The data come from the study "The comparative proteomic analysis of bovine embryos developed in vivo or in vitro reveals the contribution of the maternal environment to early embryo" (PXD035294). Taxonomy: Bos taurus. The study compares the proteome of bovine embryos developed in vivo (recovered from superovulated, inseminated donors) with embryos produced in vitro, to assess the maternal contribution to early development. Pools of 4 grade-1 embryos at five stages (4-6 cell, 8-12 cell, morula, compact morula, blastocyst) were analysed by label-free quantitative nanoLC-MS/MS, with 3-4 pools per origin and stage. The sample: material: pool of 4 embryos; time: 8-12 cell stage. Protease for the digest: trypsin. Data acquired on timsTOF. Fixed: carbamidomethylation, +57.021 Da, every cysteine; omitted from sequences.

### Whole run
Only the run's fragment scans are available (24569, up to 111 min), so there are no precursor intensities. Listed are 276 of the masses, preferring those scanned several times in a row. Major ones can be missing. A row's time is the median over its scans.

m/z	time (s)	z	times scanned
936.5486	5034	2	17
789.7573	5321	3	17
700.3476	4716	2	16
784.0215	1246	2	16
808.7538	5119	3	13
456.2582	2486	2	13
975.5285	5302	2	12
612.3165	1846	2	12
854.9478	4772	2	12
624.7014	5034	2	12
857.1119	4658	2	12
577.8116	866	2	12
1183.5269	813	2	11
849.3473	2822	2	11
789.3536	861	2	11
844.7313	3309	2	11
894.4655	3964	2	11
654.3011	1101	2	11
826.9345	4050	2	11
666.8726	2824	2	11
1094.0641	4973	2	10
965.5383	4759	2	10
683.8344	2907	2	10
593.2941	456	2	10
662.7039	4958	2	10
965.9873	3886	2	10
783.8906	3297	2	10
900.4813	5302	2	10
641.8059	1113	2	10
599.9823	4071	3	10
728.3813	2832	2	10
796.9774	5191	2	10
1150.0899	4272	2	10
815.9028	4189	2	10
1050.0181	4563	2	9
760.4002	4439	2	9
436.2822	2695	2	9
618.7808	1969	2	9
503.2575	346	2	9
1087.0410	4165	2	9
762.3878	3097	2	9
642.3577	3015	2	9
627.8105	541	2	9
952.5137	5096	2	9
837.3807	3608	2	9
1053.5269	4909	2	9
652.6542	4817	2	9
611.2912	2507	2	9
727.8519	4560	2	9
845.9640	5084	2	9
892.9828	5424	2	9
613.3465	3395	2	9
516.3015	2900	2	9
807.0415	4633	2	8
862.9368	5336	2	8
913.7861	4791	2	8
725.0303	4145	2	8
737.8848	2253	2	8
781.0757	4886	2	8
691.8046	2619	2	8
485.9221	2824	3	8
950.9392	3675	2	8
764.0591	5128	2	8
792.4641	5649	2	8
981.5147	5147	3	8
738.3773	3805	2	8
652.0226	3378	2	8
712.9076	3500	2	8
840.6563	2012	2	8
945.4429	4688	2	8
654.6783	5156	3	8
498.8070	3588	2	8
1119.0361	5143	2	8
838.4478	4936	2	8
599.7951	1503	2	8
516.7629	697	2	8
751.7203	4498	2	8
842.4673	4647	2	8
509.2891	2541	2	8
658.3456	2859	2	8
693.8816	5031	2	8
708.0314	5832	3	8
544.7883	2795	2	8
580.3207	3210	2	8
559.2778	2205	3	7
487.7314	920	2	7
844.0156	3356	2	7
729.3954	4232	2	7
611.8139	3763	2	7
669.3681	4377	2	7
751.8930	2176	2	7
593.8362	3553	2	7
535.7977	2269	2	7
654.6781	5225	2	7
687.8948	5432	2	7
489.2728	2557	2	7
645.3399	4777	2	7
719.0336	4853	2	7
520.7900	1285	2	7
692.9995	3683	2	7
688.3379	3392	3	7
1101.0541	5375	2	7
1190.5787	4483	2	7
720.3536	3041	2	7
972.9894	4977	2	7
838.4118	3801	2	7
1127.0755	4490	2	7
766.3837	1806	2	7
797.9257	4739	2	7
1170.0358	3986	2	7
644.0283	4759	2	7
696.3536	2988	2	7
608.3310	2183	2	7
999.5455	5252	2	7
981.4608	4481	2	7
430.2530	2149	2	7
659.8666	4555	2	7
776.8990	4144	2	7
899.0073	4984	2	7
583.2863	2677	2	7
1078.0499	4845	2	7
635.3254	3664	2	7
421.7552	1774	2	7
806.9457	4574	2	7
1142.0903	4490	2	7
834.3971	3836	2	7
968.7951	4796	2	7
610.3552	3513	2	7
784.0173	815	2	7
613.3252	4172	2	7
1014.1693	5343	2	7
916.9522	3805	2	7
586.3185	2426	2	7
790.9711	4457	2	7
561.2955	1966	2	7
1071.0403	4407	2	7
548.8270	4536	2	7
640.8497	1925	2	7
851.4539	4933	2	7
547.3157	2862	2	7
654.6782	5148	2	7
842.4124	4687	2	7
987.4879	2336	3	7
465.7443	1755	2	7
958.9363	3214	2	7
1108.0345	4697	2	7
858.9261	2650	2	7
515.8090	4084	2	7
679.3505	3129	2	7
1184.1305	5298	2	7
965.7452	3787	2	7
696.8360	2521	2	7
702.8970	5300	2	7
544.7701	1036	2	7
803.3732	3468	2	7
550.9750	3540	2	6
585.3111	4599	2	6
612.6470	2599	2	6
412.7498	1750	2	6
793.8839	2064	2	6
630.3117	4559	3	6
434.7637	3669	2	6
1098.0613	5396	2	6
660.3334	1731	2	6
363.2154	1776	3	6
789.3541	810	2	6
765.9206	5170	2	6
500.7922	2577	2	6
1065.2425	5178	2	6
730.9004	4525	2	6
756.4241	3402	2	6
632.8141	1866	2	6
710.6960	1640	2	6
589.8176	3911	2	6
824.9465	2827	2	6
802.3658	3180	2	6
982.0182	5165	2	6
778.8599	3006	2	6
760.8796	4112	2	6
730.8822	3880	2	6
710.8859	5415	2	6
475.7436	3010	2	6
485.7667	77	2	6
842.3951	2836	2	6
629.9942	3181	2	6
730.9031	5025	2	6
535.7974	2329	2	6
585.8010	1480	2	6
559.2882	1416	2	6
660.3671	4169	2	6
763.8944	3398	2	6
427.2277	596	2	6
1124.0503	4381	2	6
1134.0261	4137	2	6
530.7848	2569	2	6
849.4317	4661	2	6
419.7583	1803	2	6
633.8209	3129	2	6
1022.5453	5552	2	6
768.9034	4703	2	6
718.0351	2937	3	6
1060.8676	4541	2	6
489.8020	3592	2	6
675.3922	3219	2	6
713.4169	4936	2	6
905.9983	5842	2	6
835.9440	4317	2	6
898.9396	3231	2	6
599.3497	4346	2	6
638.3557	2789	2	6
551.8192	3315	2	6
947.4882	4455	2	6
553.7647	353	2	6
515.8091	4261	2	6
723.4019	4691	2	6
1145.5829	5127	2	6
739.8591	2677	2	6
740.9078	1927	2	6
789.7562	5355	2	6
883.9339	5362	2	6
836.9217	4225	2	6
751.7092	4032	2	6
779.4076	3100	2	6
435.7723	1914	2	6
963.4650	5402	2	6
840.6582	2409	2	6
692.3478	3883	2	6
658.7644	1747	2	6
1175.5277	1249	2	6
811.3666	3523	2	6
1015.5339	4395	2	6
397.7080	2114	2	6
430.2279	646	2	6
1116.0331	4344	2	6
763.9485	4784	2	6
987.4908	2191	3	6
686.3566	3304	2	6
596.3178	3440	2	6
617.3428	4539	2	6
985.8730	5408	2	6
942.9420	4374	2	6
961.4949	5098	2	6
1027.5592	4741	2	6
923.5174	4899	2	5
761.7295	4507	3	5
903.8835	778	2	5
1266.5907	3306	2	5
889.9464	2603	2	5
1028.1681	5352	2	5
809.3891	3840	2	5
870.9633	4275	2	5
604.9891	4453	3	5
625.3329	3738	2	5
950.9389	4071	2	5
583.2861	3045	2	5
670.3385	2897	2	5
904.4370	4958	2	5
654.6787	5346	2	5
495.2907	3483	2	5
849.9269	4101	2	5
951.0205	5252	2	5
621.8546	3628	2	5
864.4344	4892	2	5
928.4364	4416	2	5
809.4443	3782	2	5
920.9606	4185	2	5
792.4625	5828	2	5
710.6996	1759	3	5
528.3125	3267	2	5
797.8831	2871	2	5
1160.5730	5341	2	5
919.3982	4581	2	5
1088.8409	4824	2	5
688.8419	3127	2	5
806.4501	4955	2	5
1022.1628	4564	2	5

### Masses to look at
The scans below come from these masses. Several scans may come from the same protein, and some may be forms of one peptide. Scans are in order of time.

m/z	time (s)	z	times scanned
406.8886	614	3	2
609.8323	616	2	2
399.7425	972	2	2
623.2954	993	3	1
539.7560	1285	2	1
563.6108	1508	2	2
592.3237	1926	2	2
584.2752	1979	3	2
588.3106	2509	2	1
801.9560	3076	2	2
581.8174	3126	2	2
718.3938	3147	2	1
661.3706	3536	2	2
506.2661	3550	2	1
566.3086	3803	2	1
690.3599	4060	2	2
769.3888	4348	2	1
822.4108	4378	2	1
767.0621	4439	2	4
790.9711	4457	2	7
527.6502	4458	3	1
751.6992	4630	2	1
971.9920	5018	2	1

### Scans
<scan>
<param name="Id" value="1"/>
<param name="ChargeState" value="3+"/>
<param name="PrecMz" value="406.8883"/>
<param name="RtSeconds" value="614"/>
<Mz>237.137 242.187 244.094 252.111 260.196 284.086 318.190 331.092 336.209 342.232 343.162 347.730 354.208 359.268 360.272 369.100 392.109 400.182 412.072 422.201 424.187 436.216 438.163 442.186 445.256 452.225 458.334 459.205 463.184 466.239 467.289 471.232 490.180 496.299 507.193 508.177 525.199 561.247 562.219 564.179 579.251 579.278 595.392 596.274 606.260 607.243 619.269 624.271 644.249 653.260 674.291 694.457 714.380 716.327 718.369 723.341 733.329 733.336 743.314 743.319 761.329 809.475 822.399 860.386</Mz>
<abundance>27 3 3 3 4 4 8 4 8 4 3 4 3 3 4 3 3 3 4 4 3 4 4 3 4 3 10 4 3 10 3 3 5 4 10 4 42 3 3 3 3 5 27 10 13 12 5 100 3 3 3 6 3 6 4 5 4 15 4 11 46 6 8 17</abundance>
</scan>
Assignments:
- y2-H2O, 242.19
- y2, 260.20
- QDV internal, 343.16
- y6 2+, 347.73
- y3, 359.27
- GQDV internal, 400.18
- y4, 458.33
- b9-H2O 2+, 471.23
- b5-H2O, 507.19
- b5-NH3, 508.18
- b5, 525.20
- y5, 595.39
- a6, 596.27
- b6-H2O, 606.26
- b6-NH3, 607.24
- b6, 624.27
- y6, 694.46
- a7, 733.34
- b7-H2O, 743.32
- b7, 761.33
- y7, 809.48
- b8, 860.39
Rank 1: HSGQDVHVVLK
Posterior probability: 99%

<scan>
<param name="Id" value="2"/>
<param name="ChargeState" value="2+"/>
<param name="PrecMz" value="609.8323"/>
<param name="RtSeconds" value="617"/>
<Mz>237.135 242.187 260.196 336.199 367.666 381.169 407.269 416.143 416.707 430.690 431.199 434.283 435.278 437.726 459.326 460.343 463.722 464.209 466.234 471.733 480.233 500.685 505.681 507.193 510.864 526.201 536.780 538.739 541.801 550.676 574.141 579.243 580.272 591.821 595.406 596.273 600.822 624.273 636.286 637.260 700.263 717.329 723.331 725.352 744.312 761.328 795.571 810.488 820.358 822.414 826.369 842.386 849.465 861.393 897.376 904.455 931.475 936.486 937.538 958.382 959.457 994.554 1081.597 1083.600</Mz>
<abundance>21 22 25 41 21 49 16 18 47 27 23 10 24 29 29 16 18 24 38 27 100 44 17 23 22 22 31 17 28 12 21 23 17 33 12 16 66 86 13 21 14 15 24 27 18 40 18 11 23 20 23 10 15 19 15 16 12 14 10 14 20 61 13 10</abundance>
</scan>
The same neutral mass as scan 1, in a different charge state and at about the same time. Shared peaks include that scan's b6, b7 and y2.
Assignments:
- y2-H2O, 242.19
- y2, 260.20
- VHV internal, 336.20
- b7 2+, 381.17
- b9-NH3 2+, 471.73
- b9 2+, 480.23
- b5-H2O, 507.19
- b10 2+, 536.78
- a6, 596.27
- precursor-H2O 2+, 600.82
- b6, 624.27
- b7-NH3, 744.31
- b7, 761.33
- b8-H2O, 842.39
- a9, 931.48
- y8, 937.54
- b9, 959.46
- y9, 994.55
- y10, 1081.60
Rank 1: HSGQDVHVVLK
Posterior probability: 99%

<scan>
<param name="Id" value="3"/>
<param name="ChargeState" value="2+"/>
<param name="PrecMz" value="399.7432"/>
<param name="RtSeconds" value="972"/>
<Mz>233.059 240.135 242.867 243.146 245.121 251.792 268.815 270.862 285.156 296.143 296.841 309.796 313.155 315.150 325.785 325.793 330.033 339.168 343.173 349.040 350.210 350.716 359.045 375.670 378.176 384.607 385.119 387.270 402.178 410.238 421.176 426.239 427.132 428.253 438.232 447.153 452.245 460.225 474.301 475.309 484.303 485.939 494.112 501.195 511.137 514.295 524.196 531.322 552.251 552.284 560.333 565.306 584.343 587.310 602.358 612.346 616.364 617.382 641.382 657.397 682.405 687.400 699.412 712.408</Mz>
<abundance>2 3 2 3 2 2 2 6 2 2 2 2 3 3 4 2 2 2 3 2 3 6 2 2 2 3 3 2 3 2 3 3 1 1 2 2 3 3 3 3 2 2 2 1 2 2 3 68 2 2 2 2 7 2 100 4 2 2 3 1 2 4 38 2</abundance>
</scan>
Assignments:
- y7 2+, 350.21
- y3, 387.27
- y4, 474.30
- y5-NH3, 514.30
- y5, 531.32
- y6-H2O, 584.34
- y6, 602.36
- y7, 699.41
Rank 1: VPAGSLVR
Posterior probability: 99%

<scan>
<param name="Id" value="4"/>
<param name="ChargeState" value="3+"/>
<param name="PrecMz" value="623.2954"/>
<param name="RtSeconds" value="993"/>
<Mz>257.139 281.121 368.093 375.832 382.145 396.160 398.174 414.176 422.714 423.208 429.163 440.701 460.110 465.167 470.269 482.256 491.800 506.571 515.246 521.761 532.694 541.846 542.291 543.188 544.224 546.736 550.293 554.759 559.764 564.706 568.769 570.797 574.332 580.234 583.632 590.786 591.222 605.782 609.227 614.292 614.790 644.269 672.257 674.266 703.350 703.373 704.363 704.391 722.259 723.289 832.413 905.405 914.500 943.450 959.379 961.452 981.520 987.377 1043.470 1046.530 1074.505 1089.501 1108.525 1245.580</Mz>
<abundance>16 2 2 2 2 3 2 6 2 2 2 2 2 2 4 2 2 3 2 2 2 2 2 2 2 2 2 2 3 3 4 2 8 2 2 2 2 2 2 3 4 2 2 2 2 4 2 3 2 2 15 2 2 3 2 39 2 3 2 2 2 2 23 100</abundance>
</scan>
Assignments: no assignments
Rank 1: no reliable match
Some peaks fit a peptide that may have been co-isolated: HFEEESQALR (2+, m/z 623.29): b3 414.18, y5 574.33, y6 703.37, y7 832.41, y8 961.45, y9 1108.53

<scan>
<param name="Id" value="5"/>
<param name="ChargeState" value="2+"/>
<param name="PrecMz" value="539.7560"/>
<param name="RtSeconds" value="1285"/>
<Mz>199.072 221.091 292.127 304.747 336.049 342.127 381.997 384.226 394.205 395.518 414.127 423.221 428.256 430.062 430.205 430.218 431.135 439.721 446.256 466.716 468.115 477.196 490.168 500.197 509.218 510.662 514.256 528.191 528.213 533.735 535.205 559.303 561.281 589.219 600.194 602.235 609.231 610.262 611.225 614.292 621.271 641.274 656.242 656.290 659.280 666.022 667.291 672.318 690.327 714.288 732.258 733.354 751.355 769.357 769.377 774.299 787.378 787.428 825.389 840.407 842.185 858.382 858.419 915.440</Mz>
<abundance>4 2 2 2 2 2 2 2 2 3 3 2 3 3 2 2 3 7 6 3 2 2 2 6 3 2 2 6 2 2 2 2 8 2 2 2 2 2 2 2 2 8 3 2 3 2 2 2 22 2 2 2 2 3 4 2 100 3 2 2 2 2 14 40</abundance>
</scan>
Assignments:
- b2, 221.09
- b3, 292.13
- PED internal, 342.13
- y4-H2O, 428.26
- EDGE internal, 431.14
- y4, 446.26
- PEDGE internal, 528.19
- y5, 561.28
- PEDGEL internal, 641.27
- y6-H2O, 672.32
- y6, 690.33
- y7-H2O, 769.38
- y7, 787.38
- y8-H2O, 840.41
- y8, 858.42
- y9, 915.44
Rank 1: YGAPEDGELK
Posterior probability: 99%

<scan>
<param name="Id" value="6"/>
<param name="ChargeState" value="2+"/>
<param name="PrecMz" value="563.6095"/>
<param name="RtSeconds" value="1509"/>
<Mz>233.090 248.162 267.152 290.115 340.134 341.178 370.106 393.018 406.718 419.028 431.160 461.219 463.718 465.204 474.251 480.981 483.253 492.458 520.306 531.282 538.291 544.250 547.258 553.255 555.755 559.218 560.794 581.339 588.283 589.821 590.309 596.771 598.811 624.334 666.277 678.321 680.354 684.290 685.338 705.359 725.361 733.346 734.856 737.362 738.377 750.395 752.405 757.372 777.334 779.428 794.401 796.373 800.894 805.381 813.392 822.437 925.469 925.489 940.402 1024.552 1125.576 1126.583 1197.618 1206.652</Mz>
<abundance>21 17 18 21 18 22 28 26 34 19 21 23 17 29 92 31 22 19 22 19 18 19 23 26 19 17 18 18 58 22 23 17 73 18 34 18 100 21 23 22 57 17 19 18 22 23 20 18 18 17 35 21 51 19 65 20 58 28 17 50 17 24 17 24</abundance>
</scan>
Assignments: no assignments
Rank 1: unidentified

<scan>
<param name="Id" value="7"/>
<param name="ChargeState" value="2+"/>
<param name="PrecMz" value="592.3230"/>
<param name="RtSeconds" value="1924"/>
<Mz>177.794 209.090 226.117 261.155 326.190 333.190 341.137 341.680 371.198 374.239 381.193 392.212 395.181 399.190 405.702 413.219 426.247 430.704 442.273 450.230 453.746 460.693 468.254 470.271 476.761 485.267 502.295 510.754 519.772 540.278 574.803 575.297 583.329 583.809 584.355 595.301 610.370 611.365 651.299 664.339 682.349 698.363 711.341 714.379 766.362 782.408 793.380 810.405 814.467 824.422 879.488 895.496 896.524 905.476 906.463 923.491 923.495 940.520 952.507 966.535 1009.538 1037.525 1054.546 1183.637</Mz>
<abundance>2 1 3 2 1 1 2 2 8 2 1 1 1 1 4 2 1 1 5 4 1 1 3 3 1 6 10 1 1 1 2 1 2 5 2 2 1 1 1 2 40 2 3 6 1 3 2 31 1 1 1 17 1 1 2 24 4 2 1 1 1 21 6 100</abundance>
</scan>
Assignments:
- y2, 261.16
- b6 2+, 341.68
- b3, 371.20
- y3, 374.24
- b7 2+, 405.70
- a4, 442.27
- b8-NH3 2+, 453.75
- DRVP internal, 468.25
- b4, 470.27
- y8-NH3 2+, 476.76
- y4-NH3, 485.27
- y4, 502.30
- b9-NH3 2+, 510.75
- precursor-H2O 2+, 583.33
- precursor-NH3 2+, 583.81
- b6-H2O, 664.34
- b6, 682.35
- y6, 714.38
- a7, 782.41
- b7-NH3, 793.38
- b7, 810.41
- a8, 895.50
- b8-H2O, 905.48
- b8-NH3, 906.46
- b8, 923.50
- y8-NH3, 952.51
- a9, 1009.54
- b9, 1037.53
- precursor, 1183.64
Rank 1: VDRVPDQLNK
Posterior probability: 99%

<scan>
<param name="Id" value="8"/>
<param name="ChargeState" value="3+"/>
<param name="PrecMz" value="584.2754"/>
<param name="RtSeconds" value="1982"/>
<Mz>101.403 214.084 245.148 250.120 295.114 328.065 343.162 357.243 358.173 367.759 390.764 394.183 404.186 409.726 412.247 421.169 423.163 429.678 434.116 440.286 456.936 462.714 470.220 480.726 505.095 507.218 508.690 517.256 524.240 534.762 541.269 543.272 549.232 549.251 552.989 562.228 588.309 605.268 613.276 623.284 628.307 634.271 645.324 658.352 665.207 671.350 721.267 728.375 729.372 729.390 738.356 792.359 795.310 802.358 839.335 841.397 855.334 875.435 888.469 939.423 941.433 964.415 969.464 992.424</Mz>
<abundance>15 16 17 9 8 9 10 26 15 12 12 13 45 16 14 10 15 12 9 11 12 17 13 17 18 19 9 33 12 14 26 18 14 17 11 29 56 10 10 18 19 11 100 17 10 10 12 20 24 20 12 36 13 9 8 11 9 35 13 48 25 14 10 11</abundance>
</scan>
Assignments: no assignments
Rank 1: unknown

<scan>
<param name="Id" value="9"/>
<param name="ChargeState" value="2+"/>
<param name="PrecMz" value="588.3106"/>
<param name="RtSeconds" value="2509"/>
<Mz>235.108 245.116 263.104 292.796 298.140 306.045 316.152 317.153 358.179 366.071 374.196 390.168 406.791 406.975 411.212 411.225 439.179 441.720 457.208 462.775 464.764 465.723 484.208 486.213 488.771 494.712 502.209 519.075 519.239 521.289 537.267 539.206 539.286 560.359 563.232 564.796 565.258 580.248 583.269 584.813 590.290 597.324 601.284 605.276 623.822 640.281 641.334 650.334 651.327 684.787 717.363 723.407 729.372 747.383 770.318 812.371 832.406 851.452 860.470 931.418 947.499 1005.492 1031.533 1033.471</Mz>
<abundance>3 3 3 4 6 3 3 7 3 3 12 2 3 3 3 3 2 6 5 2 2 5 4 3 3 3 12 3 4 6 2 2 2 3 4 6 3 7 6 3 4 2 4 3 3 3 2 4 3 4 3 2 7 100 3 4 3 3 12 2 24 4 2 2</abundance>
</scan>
Assignments:
- b3-H2O, 298.14
- b3, 316.15
- y6-NH3 2+, 317.15
- y7 2+, 374.20
- b4-H2O, 411.23
- PESST internal, 502.21
- y5, 521.29
- PESSTV internal, 601.28
- y6, 650.33
- y7-H2O, 729.37
- y7, 747.38
- y8, 860.47
- y9, 947.50
Rank 1: DLSIPESSTVK
Posterior probability: 99%

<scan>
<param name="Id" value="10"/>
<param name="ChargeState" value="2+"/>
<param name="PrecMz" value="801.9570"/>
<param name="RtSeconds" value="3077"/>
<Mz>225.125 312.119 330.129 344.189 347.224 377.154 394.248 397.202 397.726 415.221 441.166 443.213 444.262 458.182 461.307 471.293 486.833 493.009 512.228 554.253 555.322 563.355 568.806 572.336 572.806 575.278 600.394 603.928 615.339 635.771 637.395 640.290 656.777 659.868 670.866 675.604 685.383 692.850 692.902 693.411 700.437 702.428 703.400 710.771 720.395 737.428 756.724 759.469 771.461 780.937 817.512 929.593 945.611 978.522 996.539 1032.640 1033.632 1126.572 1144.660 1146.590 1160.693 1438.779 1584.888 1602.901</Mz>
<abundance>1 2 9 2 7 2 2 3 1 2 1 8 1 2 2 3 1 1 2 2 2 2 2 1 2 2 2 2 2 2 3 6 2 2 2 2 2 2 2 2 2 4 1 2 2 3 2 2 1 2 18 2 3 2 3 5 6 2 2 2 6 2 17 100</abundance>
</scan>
Assignments:
- b3-H2O, 312.12
- b3, 330.13
- QSK internal, 344.19
- y3, 347.22
- b4, 443.21
- PIFI internal, 471.29
- b5-NH3, 554.25
- y10-NH3 2+, 572.34
- y11 2+, 637.40
- b6-H2O, 640.29
- b12-NH3 2+, 670.87
- y12-H2O 2+, 692.90
- y12-NH3 2+, 693.41
- b13-NH3 2+, 720.40
- y13 2+, 737.43
- y7, 817.51
- y8, 945.61
- b9-H2O, 978.52
- b9, 996.54
- y9, 1032.64
- b10-NH3, 1126.57
- y10, 1160.69
- b13-H2O, 1438.78
- precursor, 1602.90
Rank 1: EAEIQSKPIFITVK
Posterior probability: 99%

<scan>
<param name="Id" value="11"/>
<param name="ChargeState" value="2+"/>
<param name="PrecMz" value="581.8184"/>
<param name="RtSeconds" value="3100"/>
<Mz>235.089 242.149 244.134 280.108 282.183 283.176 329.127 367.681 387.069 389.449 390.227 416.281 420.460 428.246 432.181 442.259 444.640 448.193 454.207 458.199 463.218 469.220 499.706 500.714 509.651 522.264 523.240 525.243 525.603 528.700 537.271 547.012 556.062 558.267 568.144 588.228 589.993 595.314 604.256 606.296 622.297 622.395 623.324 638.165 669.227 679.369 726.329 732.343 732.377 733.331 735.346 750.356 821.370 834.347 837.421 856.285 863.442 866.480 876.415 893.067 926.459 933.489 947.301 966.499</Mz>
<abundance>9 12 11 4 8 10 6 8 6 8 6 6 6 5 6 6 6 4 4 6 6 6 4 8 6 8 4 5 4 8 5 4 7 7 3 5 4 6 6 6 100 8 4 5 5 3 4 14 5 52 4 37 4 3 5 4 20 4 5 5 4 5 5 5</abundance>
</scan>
Assignments:
- IQ internal, 242.15
- b3-H2O, 282.18
- PAC internal, 329.13
- y3, 454.21
- y4, 525.24
- y5, 622.30
- y6-NH3, 733.33
- y6, 750.36
- y7, 863.44
Rank 1: VSIIQPACFK
Posterior probability: 99%

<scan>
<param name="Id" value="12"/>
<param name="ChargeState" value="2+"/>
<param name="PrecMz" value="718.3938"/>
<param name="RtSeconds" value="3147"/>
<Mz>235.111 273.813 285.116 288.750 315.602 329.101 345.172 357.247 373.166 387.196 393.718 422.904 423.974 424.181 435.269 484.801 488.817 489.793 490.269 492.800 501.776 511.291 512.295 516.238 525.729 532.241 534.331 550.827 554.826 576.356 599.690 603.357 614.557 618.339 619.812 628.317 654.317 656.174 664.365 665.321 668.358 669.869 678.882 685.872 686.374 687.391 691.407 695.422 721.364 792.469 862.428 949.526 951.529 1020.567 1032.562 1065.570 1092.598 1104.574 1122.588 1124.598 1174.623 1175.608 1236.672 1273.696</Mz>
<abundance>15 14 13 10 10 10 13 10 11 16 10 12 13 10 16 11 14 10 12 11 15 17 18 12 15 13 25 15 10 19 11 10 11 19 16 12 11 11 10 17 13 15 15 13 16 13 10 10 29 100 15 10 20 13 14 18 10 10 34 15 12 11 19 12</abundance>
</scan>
Assignments:
- ALHL internal, 435.27
- y4, 511.29
- y12 2+, 618.34
- y6, 695.42
- y7, 792.47
- y10, 1065.57
- y11-H2O, 1104.57
- y11, 1122.59
Rank 1: SLLGDSAPALHLNK
Posterior probability: 90%

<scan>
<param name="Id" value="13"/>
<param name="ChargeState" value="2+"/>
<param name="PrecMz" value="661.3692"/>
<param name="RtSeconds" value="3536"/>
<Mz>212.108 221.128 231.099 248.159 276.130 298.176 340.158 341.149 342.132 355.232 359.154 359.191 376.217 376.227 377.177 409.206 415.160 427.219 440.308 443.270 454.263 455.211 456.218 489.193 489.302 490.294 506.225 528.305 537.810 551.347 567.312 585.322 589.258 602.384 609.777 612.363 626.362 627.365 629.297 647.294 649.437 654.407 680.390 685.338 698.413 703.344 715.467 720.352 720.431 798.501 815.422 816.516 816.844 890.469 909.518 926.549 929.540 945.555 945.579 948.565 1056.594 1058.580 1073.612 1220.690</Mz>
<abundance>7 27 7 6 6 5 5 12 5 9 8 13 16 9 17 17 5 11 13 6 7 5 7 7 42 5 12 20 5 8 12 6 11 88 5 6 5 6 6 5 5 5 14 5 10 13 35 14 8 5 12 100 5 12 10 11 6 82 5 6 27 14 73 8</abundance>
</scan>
Assignments:
- a2, 221.13
- y2, 248.16
- FQ internal, 276.13
- LLQ internal, 355.23
- QET internal, 359.15
- y3-NH3, 359.19
- y3, 376.22
- b3, 377.18
- b4-NH3, 489.19
- y4, 489.30
- b4, 506.23
- y9-H2O 2+, 528.31
- b5-H2O, 589.26
- y5, 602.38
- y6, 715.47
- b6, 720.35
- y7-H2O, 798.50
- b7-H2O, 815.42
- y7, 816.52
- y8, 945.56
- y9-NH3, 1056.59
- y9, 1073.61
- y10, 1220.69
Rank 1: TFQETLLLQTK
Posterior probability: 99%

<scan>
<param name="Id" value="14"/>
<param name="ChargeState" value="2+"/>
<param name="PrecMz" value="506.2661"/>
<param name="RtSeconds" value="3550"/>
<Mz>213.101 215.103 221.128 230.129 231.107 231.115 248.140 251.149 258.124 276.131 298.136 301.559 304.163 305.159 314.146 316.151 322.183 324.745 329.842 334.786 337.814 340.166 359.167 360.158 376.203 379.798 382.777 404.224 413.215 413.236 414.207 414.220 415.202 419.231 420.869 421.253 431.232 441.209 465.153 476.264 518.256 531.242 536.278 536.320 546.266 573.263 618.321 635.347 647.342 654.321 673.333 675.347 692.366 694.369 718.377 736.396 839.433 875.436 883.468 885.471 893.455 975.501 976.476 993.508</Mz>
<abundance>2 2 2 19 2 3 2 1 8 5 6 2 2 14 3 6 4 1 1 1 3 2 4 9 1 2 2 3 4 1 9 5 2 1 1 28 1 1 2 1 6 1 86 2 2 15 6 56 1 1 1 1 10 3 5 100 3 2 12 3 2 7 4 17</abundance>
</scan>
Assignments:
- VD internal, 215.10
- a2, 248.14
- b2-H2O, 258.12
- b2, 276.13
- TVD-H2O internal, 298.14
- y2-NH3, 305.16
- TVD internal, 316.15
- y2, 322.18
- b3-H2O, 359.17
- b3-NH3, 360.16
- y3-NH3, 404.22
- y3, 421.25
- y4, 536.28
- b5-H2O, 573.26
- y5-NH3, 618.32
- y5, 635.35
- y6-H2O, 718.38
- y6, 736.40
- y7, 883.47
Rank 1: QFTVDVFR
Posterior probability: 99%

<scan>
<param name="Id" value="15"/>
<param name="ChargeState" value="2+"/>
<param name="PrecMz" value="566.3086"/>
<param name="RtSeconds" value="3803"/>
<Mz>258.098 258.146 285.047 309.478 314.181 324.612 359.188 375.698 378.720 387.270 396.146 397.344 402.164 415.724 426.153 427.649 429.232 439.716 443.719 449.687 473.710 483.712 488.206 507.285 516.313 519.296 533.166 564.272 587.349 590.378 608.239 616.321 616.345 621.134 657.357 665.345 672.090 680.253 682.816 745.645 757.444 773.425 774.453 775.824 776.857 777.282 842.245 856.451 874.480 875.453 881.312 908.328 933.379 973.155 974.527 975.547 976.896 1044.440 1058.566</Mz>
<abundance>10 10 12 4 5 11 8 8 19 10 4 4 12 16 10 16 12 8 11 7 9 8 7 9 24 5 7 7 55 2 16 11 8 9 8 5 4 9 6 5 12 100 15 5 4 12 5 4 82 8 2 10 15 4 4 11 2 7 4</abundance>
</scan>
Assignments:
- b3, 258.15
- b4, 359.19
- y3, 387.27
- y7-NH3 2+, 429.23
- y4, 516.31
- y5, 587.35
- y6, 773.43
- y7-H2O, 856.45
- y7, 874.48
Rank 1: TGVTWAEVLR
Posterior probability: 99%

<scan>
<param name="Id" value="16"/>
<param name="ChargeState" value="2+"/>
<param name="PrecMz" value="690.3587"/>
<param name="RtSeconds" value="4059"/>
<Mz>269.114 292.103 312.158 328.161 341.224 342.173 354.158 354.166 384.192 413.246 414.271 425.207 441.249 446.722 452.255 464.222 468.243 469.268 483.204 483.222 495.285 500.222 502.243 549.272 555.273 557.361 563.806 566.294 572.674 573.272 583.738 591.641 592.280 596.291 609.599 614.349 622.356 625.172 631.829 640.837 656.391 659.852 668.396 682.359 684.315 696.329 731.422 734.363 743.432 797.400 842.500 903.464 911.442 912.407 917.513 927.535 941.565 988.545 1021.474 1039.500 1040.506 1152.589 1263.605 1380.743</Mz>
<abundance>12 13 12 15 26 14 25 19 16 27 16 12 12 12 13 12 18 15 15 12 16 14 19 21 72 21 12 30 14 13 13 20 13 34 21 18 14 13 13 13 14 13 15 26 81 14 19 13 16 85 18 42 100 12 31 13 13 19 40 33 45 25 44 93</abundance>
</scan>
Assignments:
- b4-NH3, 452.26
- y4, 468.24
- b4, 469.27
- y5, 555.27
- b5-NH3, 566.29
- y6, 684.32
- y7, 797.40
- y8, 911.44
- y9, 1039.50
- y10, 1152.59
Rank 1: LNLQNLESSFSK
Posterior probability: 99%

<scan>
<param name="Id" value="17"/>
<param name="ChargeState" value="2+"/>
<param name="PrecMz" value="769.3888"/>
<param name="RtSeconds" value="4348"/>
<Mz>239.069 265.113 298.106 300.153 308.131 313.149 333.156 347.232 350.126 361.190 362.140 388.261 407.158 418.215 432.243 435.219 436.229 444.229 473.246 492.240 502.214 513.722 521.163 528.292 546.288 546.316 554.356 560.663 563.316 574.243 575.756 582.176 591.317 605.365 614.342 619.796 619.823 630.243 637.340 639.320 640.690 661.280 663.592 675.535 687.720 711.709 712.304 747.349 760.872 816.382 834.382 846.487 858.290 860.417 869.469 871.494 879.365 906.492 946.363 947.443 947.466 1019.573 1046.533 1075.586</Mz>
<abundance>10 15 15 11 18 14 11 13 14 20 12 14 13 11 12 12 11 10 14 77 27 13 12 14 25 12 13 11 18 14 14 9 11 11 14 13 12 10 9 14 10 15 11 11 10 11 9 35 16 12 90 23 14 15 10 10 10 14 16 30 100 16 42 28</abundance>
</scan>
Assignments:
- LGE internal, 300.15
- b4, 492.24
- y5-NH3, 502.21
- a5, 563.32
- b5, 591.32
- y12 2+, 637.34
- y7, 747.35
- precursor-NH3 2+, 760.87
- y8, 834.38
- y9, 947.47
- y10, 1046.53
Rank 1: YTLNVLSDLGEGEK
Posterior probability: 90%

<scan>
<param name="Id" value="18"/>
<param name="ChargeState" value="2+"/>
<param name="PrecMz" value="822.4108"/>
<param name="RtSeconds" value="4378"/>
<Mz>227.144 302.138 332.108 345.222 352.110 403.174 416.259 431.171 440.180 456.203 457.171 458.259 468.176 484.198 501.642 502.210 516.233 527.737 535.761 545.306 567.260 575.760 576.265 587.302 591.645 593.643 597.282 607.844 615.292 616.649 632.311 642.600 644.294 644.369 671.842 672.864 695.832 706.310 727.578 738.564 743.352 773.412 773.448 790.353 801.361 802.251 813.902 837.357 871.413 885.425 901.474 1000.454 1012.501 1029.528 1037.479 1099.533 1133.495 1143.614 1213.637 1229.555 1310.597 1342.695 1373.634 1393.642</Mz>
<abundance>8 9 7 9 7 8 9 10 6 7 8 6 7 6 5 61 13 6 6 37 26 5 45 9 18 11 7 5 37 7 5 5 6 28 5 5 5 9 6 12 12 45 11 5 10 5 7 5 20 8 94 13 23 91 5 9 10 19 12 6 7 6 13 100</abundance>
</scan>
Assignments:
- b3, 302.14
- y3, 345.22
- y4, 416.26
- b4, 431.17
- b5-H2O, 484.20
- b5, 502.21
- y5, 545.31
- a6, 587.30
- b6-H2O, 597.28
- b6, 615.29
- y6, 644.37
- y12 2+, 671.84
- b7, 743.35
- y7, 773.41
- precursor-NH3 2+, 813.90
- b8, 871.41
- y8, 901.47
- b9, 1000.45
- y9-NH3, 1012.50
- y9, 1029.53
- b10, 1099.53
- y11, 1213.64
- y12, 1342.70
Rank 1: SDVEALQQEVEAAVR
Posterior probability: 99%

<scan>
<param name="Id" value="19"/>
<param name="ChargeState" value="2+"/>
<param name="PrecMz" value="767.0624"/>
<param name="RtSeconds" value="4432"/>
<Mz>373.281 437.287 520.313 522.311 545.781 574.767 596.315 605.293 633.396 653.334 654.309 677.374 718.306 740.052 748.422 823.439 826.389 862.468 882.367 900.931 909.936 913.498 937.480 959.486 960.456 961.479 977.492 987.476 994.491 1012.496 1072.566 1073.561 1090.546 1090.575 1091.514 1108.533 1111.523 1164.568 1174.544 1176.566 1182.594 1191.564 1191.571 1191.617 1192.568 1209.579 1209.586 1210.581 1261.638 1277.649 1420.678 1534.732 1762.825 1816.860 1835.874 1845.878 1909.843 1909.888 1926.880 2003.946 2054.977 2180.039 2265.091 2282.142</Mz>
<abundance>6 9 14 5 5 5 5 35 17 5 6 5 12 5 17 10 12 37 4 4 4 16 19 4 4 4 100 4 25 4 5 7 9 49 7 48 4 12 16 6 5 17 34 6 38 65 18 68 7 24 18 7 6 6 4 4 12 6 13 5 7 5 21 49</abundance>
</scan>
Assignments: no assignments
Rank 1: no peptide assigned

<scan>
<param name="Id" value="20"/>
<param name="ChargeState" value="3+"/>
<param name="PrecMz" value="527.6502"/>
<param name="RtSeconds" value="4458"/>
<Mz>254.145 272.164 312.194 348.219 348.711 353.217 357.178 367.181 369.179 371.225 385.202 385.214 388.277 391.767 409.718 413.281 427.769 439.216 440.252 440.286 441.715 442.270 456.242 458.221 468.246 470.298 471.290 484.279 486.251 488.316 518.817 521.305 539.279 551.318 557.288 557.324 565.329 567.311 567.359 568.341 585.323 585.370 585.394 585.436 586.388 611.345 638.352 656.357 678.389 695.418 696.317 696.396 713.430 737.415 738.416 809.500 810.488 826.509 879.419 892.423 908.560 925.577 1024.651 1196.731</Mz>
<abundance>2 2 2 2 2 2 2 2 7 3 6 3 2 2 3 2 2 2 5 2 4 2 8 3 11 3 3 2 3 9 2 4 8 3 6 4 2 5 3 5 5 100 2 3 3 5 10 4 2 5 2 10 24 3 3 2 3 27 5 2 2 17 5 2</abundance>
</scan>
Assignments:
- VATV internal, 371.23
- b4, 385.20
- VVIQ internal, 440.29
- b5, 456.24
- y4-NH3, 471.29
- y4, 488.32
- b6-H2O, 539.28
- b6, 557.29
- y5-H2O, 567.36
- y5-NH3, 568.34
- y5, 585.37
- b7-H2O, 638.35
- b7, 656.36
- y6-H2O, 695.42
- y6-NH3, 696.40
- y6, 713.43
- b8-H2O, 737.42
- y7, 826.51
- y8-NH3, 908.56
- y8, 925.58
- y9, 1024.65
- y11, 1196.73
Rank 1: AVDVATVVIQPTVLR
Posterior probability: 99%

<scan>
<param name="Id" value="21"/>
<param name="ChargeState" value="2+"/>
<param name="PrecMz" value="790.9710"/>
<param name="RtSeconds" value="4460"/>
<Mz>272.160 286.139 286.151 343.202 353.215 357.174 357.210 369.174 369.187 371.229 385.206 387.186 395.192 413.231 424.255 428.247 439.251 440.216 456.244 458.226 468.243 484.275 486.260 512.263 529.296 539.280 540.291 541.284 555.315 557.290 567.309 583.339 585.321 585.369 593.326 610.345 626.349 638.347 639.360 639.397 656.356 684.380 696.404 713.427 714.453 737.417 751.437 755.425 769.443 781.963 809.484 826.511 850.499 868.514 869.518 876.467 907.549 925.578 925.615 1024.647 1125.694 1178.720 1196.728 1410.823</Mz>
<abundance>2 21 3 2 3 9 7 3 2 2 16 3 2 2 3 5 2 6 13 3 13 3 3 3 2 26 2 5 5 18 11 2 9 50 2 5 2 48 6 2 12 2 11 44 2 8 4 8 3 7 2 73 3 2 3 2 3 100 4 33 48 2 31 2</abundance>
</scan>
The same neutral mass as scan 20, at another charge and at about the same time. Shared peaks include that scan's b6, b7, y5, y6, y7, y8, y9 and y11.
Assignments:
- VAT internal, 272.16
- b3, 286.14
- a4, 357.21
- VATV internal, 371.23
- b4, 385.21
- DVAT internal, 387.19
- a5, 428.25
- b5, 456.24
- a6, 529.30
- b6-H2O, 539.28
- b6, 557.29
- y5, 585.37
- b7-H2O, 638.35
- y12-H2O 2+, 639.40
- b7, 656.36
- y6-NH3, 696.40
- y6, 713.43
- b8-H2O, 737.42
- b8, 755.43
- precursor-H2O 2+, 781.96
- y7-NH3, 809.48
- y7, 826.51
- b9-H2O, 850.50
- b9, 868.51
- y8, 925.58
- y9, 1024.65
- y10, 1125.69
- y11-H2O, 1178.72
- y11, 1196.73
- y13, 1410.82
Rank 1: AVDVATVVIQPTVLR
Posterior probability: 99%

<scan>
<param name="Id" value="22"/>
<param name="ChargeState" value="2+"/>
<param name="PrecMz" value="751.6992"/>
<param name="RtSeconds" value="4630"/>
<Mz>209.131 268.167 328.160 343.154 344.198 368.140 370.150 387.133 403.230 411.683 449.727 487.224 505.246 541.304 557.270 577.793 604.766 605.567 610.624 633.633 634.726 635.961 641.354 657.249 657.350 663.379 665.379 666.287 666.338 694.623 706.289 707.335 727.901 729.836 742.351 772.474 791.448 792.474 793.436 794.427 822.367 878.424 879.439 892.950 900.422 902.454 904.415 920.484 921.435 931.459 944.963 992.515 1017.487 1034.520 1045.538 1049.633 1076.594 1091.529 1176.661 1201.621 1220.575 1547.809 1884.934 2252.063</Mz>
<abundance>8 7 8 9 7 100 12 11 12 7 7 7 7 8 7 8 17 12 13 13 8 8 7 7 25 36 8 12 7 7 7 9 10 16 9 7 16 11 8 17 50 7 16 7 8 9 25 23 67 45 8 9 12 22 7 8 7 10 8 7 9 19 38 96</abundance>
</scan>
Assignments: no assignments
Rank 1: no reliable match

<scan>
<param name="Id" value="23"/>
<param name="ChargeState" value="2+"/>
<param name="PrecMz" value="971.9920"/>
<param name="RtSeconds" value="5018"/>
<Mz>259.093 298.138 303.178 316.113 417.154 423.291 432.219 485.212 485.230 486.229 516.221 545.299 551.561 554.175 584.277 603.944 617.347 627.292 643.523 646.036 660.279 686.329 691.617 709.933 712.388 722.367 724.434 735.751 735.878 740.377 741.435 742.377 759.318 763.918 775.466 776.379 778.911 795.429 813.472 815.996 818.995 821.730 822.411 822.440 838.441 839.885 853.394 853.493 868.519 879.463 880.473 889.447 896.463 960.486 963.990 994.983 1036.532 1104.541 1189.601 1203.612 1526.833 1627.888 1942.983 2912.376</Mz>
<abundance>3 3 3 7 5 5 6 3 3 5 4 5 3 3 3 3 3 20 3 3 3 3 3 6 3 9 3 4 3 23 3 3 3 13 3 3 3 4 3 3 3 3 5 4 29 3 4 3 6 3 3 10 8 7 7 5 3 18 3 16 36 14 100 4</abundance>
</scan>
Assignments:
- EE internal, 259.09
- y2, 303.18
- b3, 316.11
- b4, 417.15
- y3, 432.22
- y4, 545.30
- b6, 627.29
- a7, 712.39
- b7-H2O, 722.37
- b7, 740.38
- y14 2+, 763.92
- y6, 776.38
- y7, 889.45
- b9, 896.46
- y8, 960.49
- b11-H2O, 1036.53
- y10, 1104.54
- y11, 1203.61
- y14, 1526.83
- y15, 1627.89
- precursor, 1942.98
Rank 1: GEETPIIVGSALCALEQR
Posterior probability: 99%

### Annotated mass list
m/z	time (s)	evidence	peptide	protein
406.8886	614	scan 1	HSGQDVHVVLK	NSFL1C
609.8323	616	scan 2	HSGQDVHVVLK	NSFL1C
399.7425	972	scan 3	VPAGSLVR	PTGFRN
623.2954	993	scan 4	not assigned	-
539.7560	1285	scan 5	YGAPEDGELK	TBCE
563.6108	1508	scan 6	not assigned	-
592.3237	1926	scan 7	VDRVPDQLNK	ZP3
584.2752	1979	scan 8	not assigned	-
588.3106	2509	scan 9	DLSIPESSTVK	GLYR1
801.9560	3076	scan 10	EAEIQSKPIFITVK	PTGFRN
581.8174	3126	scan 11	VSIIQPACFK	HSD11B2
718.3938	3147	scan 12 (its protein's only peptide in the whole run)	SLLGDSAPALHLNK	AGFG1 (rests on one peptide)
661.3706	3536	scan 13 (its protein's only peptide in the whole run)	TFQETLLLQTK	OOSP1 (rests on one peptide)
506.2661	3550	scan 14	QFTVDVFR	ZP3
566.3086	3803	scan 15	TGVTWAEVLR	TBCE
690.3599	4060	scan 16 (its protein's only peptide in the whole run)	LNLQNLESSFSK	ANKLE2 (rests on one peptide)
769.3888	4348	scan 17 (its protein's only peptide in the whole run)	YTLNVLSDLGEGEK	PLS1 (rests on one peptide)
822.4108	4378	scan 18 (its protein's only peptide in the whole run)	SDVEALQQEVEAAVR	POLM (rests on one peptide)
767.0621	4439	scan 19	not assigned	-
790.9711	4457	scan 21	AVDVATVVIQPTVLR	PTGFRN
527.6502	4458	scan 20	AVDVATVVIQPTVLR	PTGFRN
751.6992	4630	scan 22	not assigned	-
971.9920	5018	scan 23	GEETPIIVGSALCALEQR	TUFM

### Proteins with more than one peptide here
- Scans 3, 10, 20 and 21: 3 peptides of Prostaglandin F2 receptor negative regulator (PTGFRN, F1MT41). These scans cover residues 26-33, 266-280 and 809-822 of its 879 residues.
- Scans 5 and 15: 2 peptides of Tubulin-specific chaperone E (TBCE, Q32KS0). These scans cover residues 215-224 and 426-435 of its 528 residues.
- Scans 7 and 14: 2 peptides of Zona pellucida sperm-binding protein 3 (ZP3, P48830). These scans cover residues 261-268 and 288-297 of its 421 residues.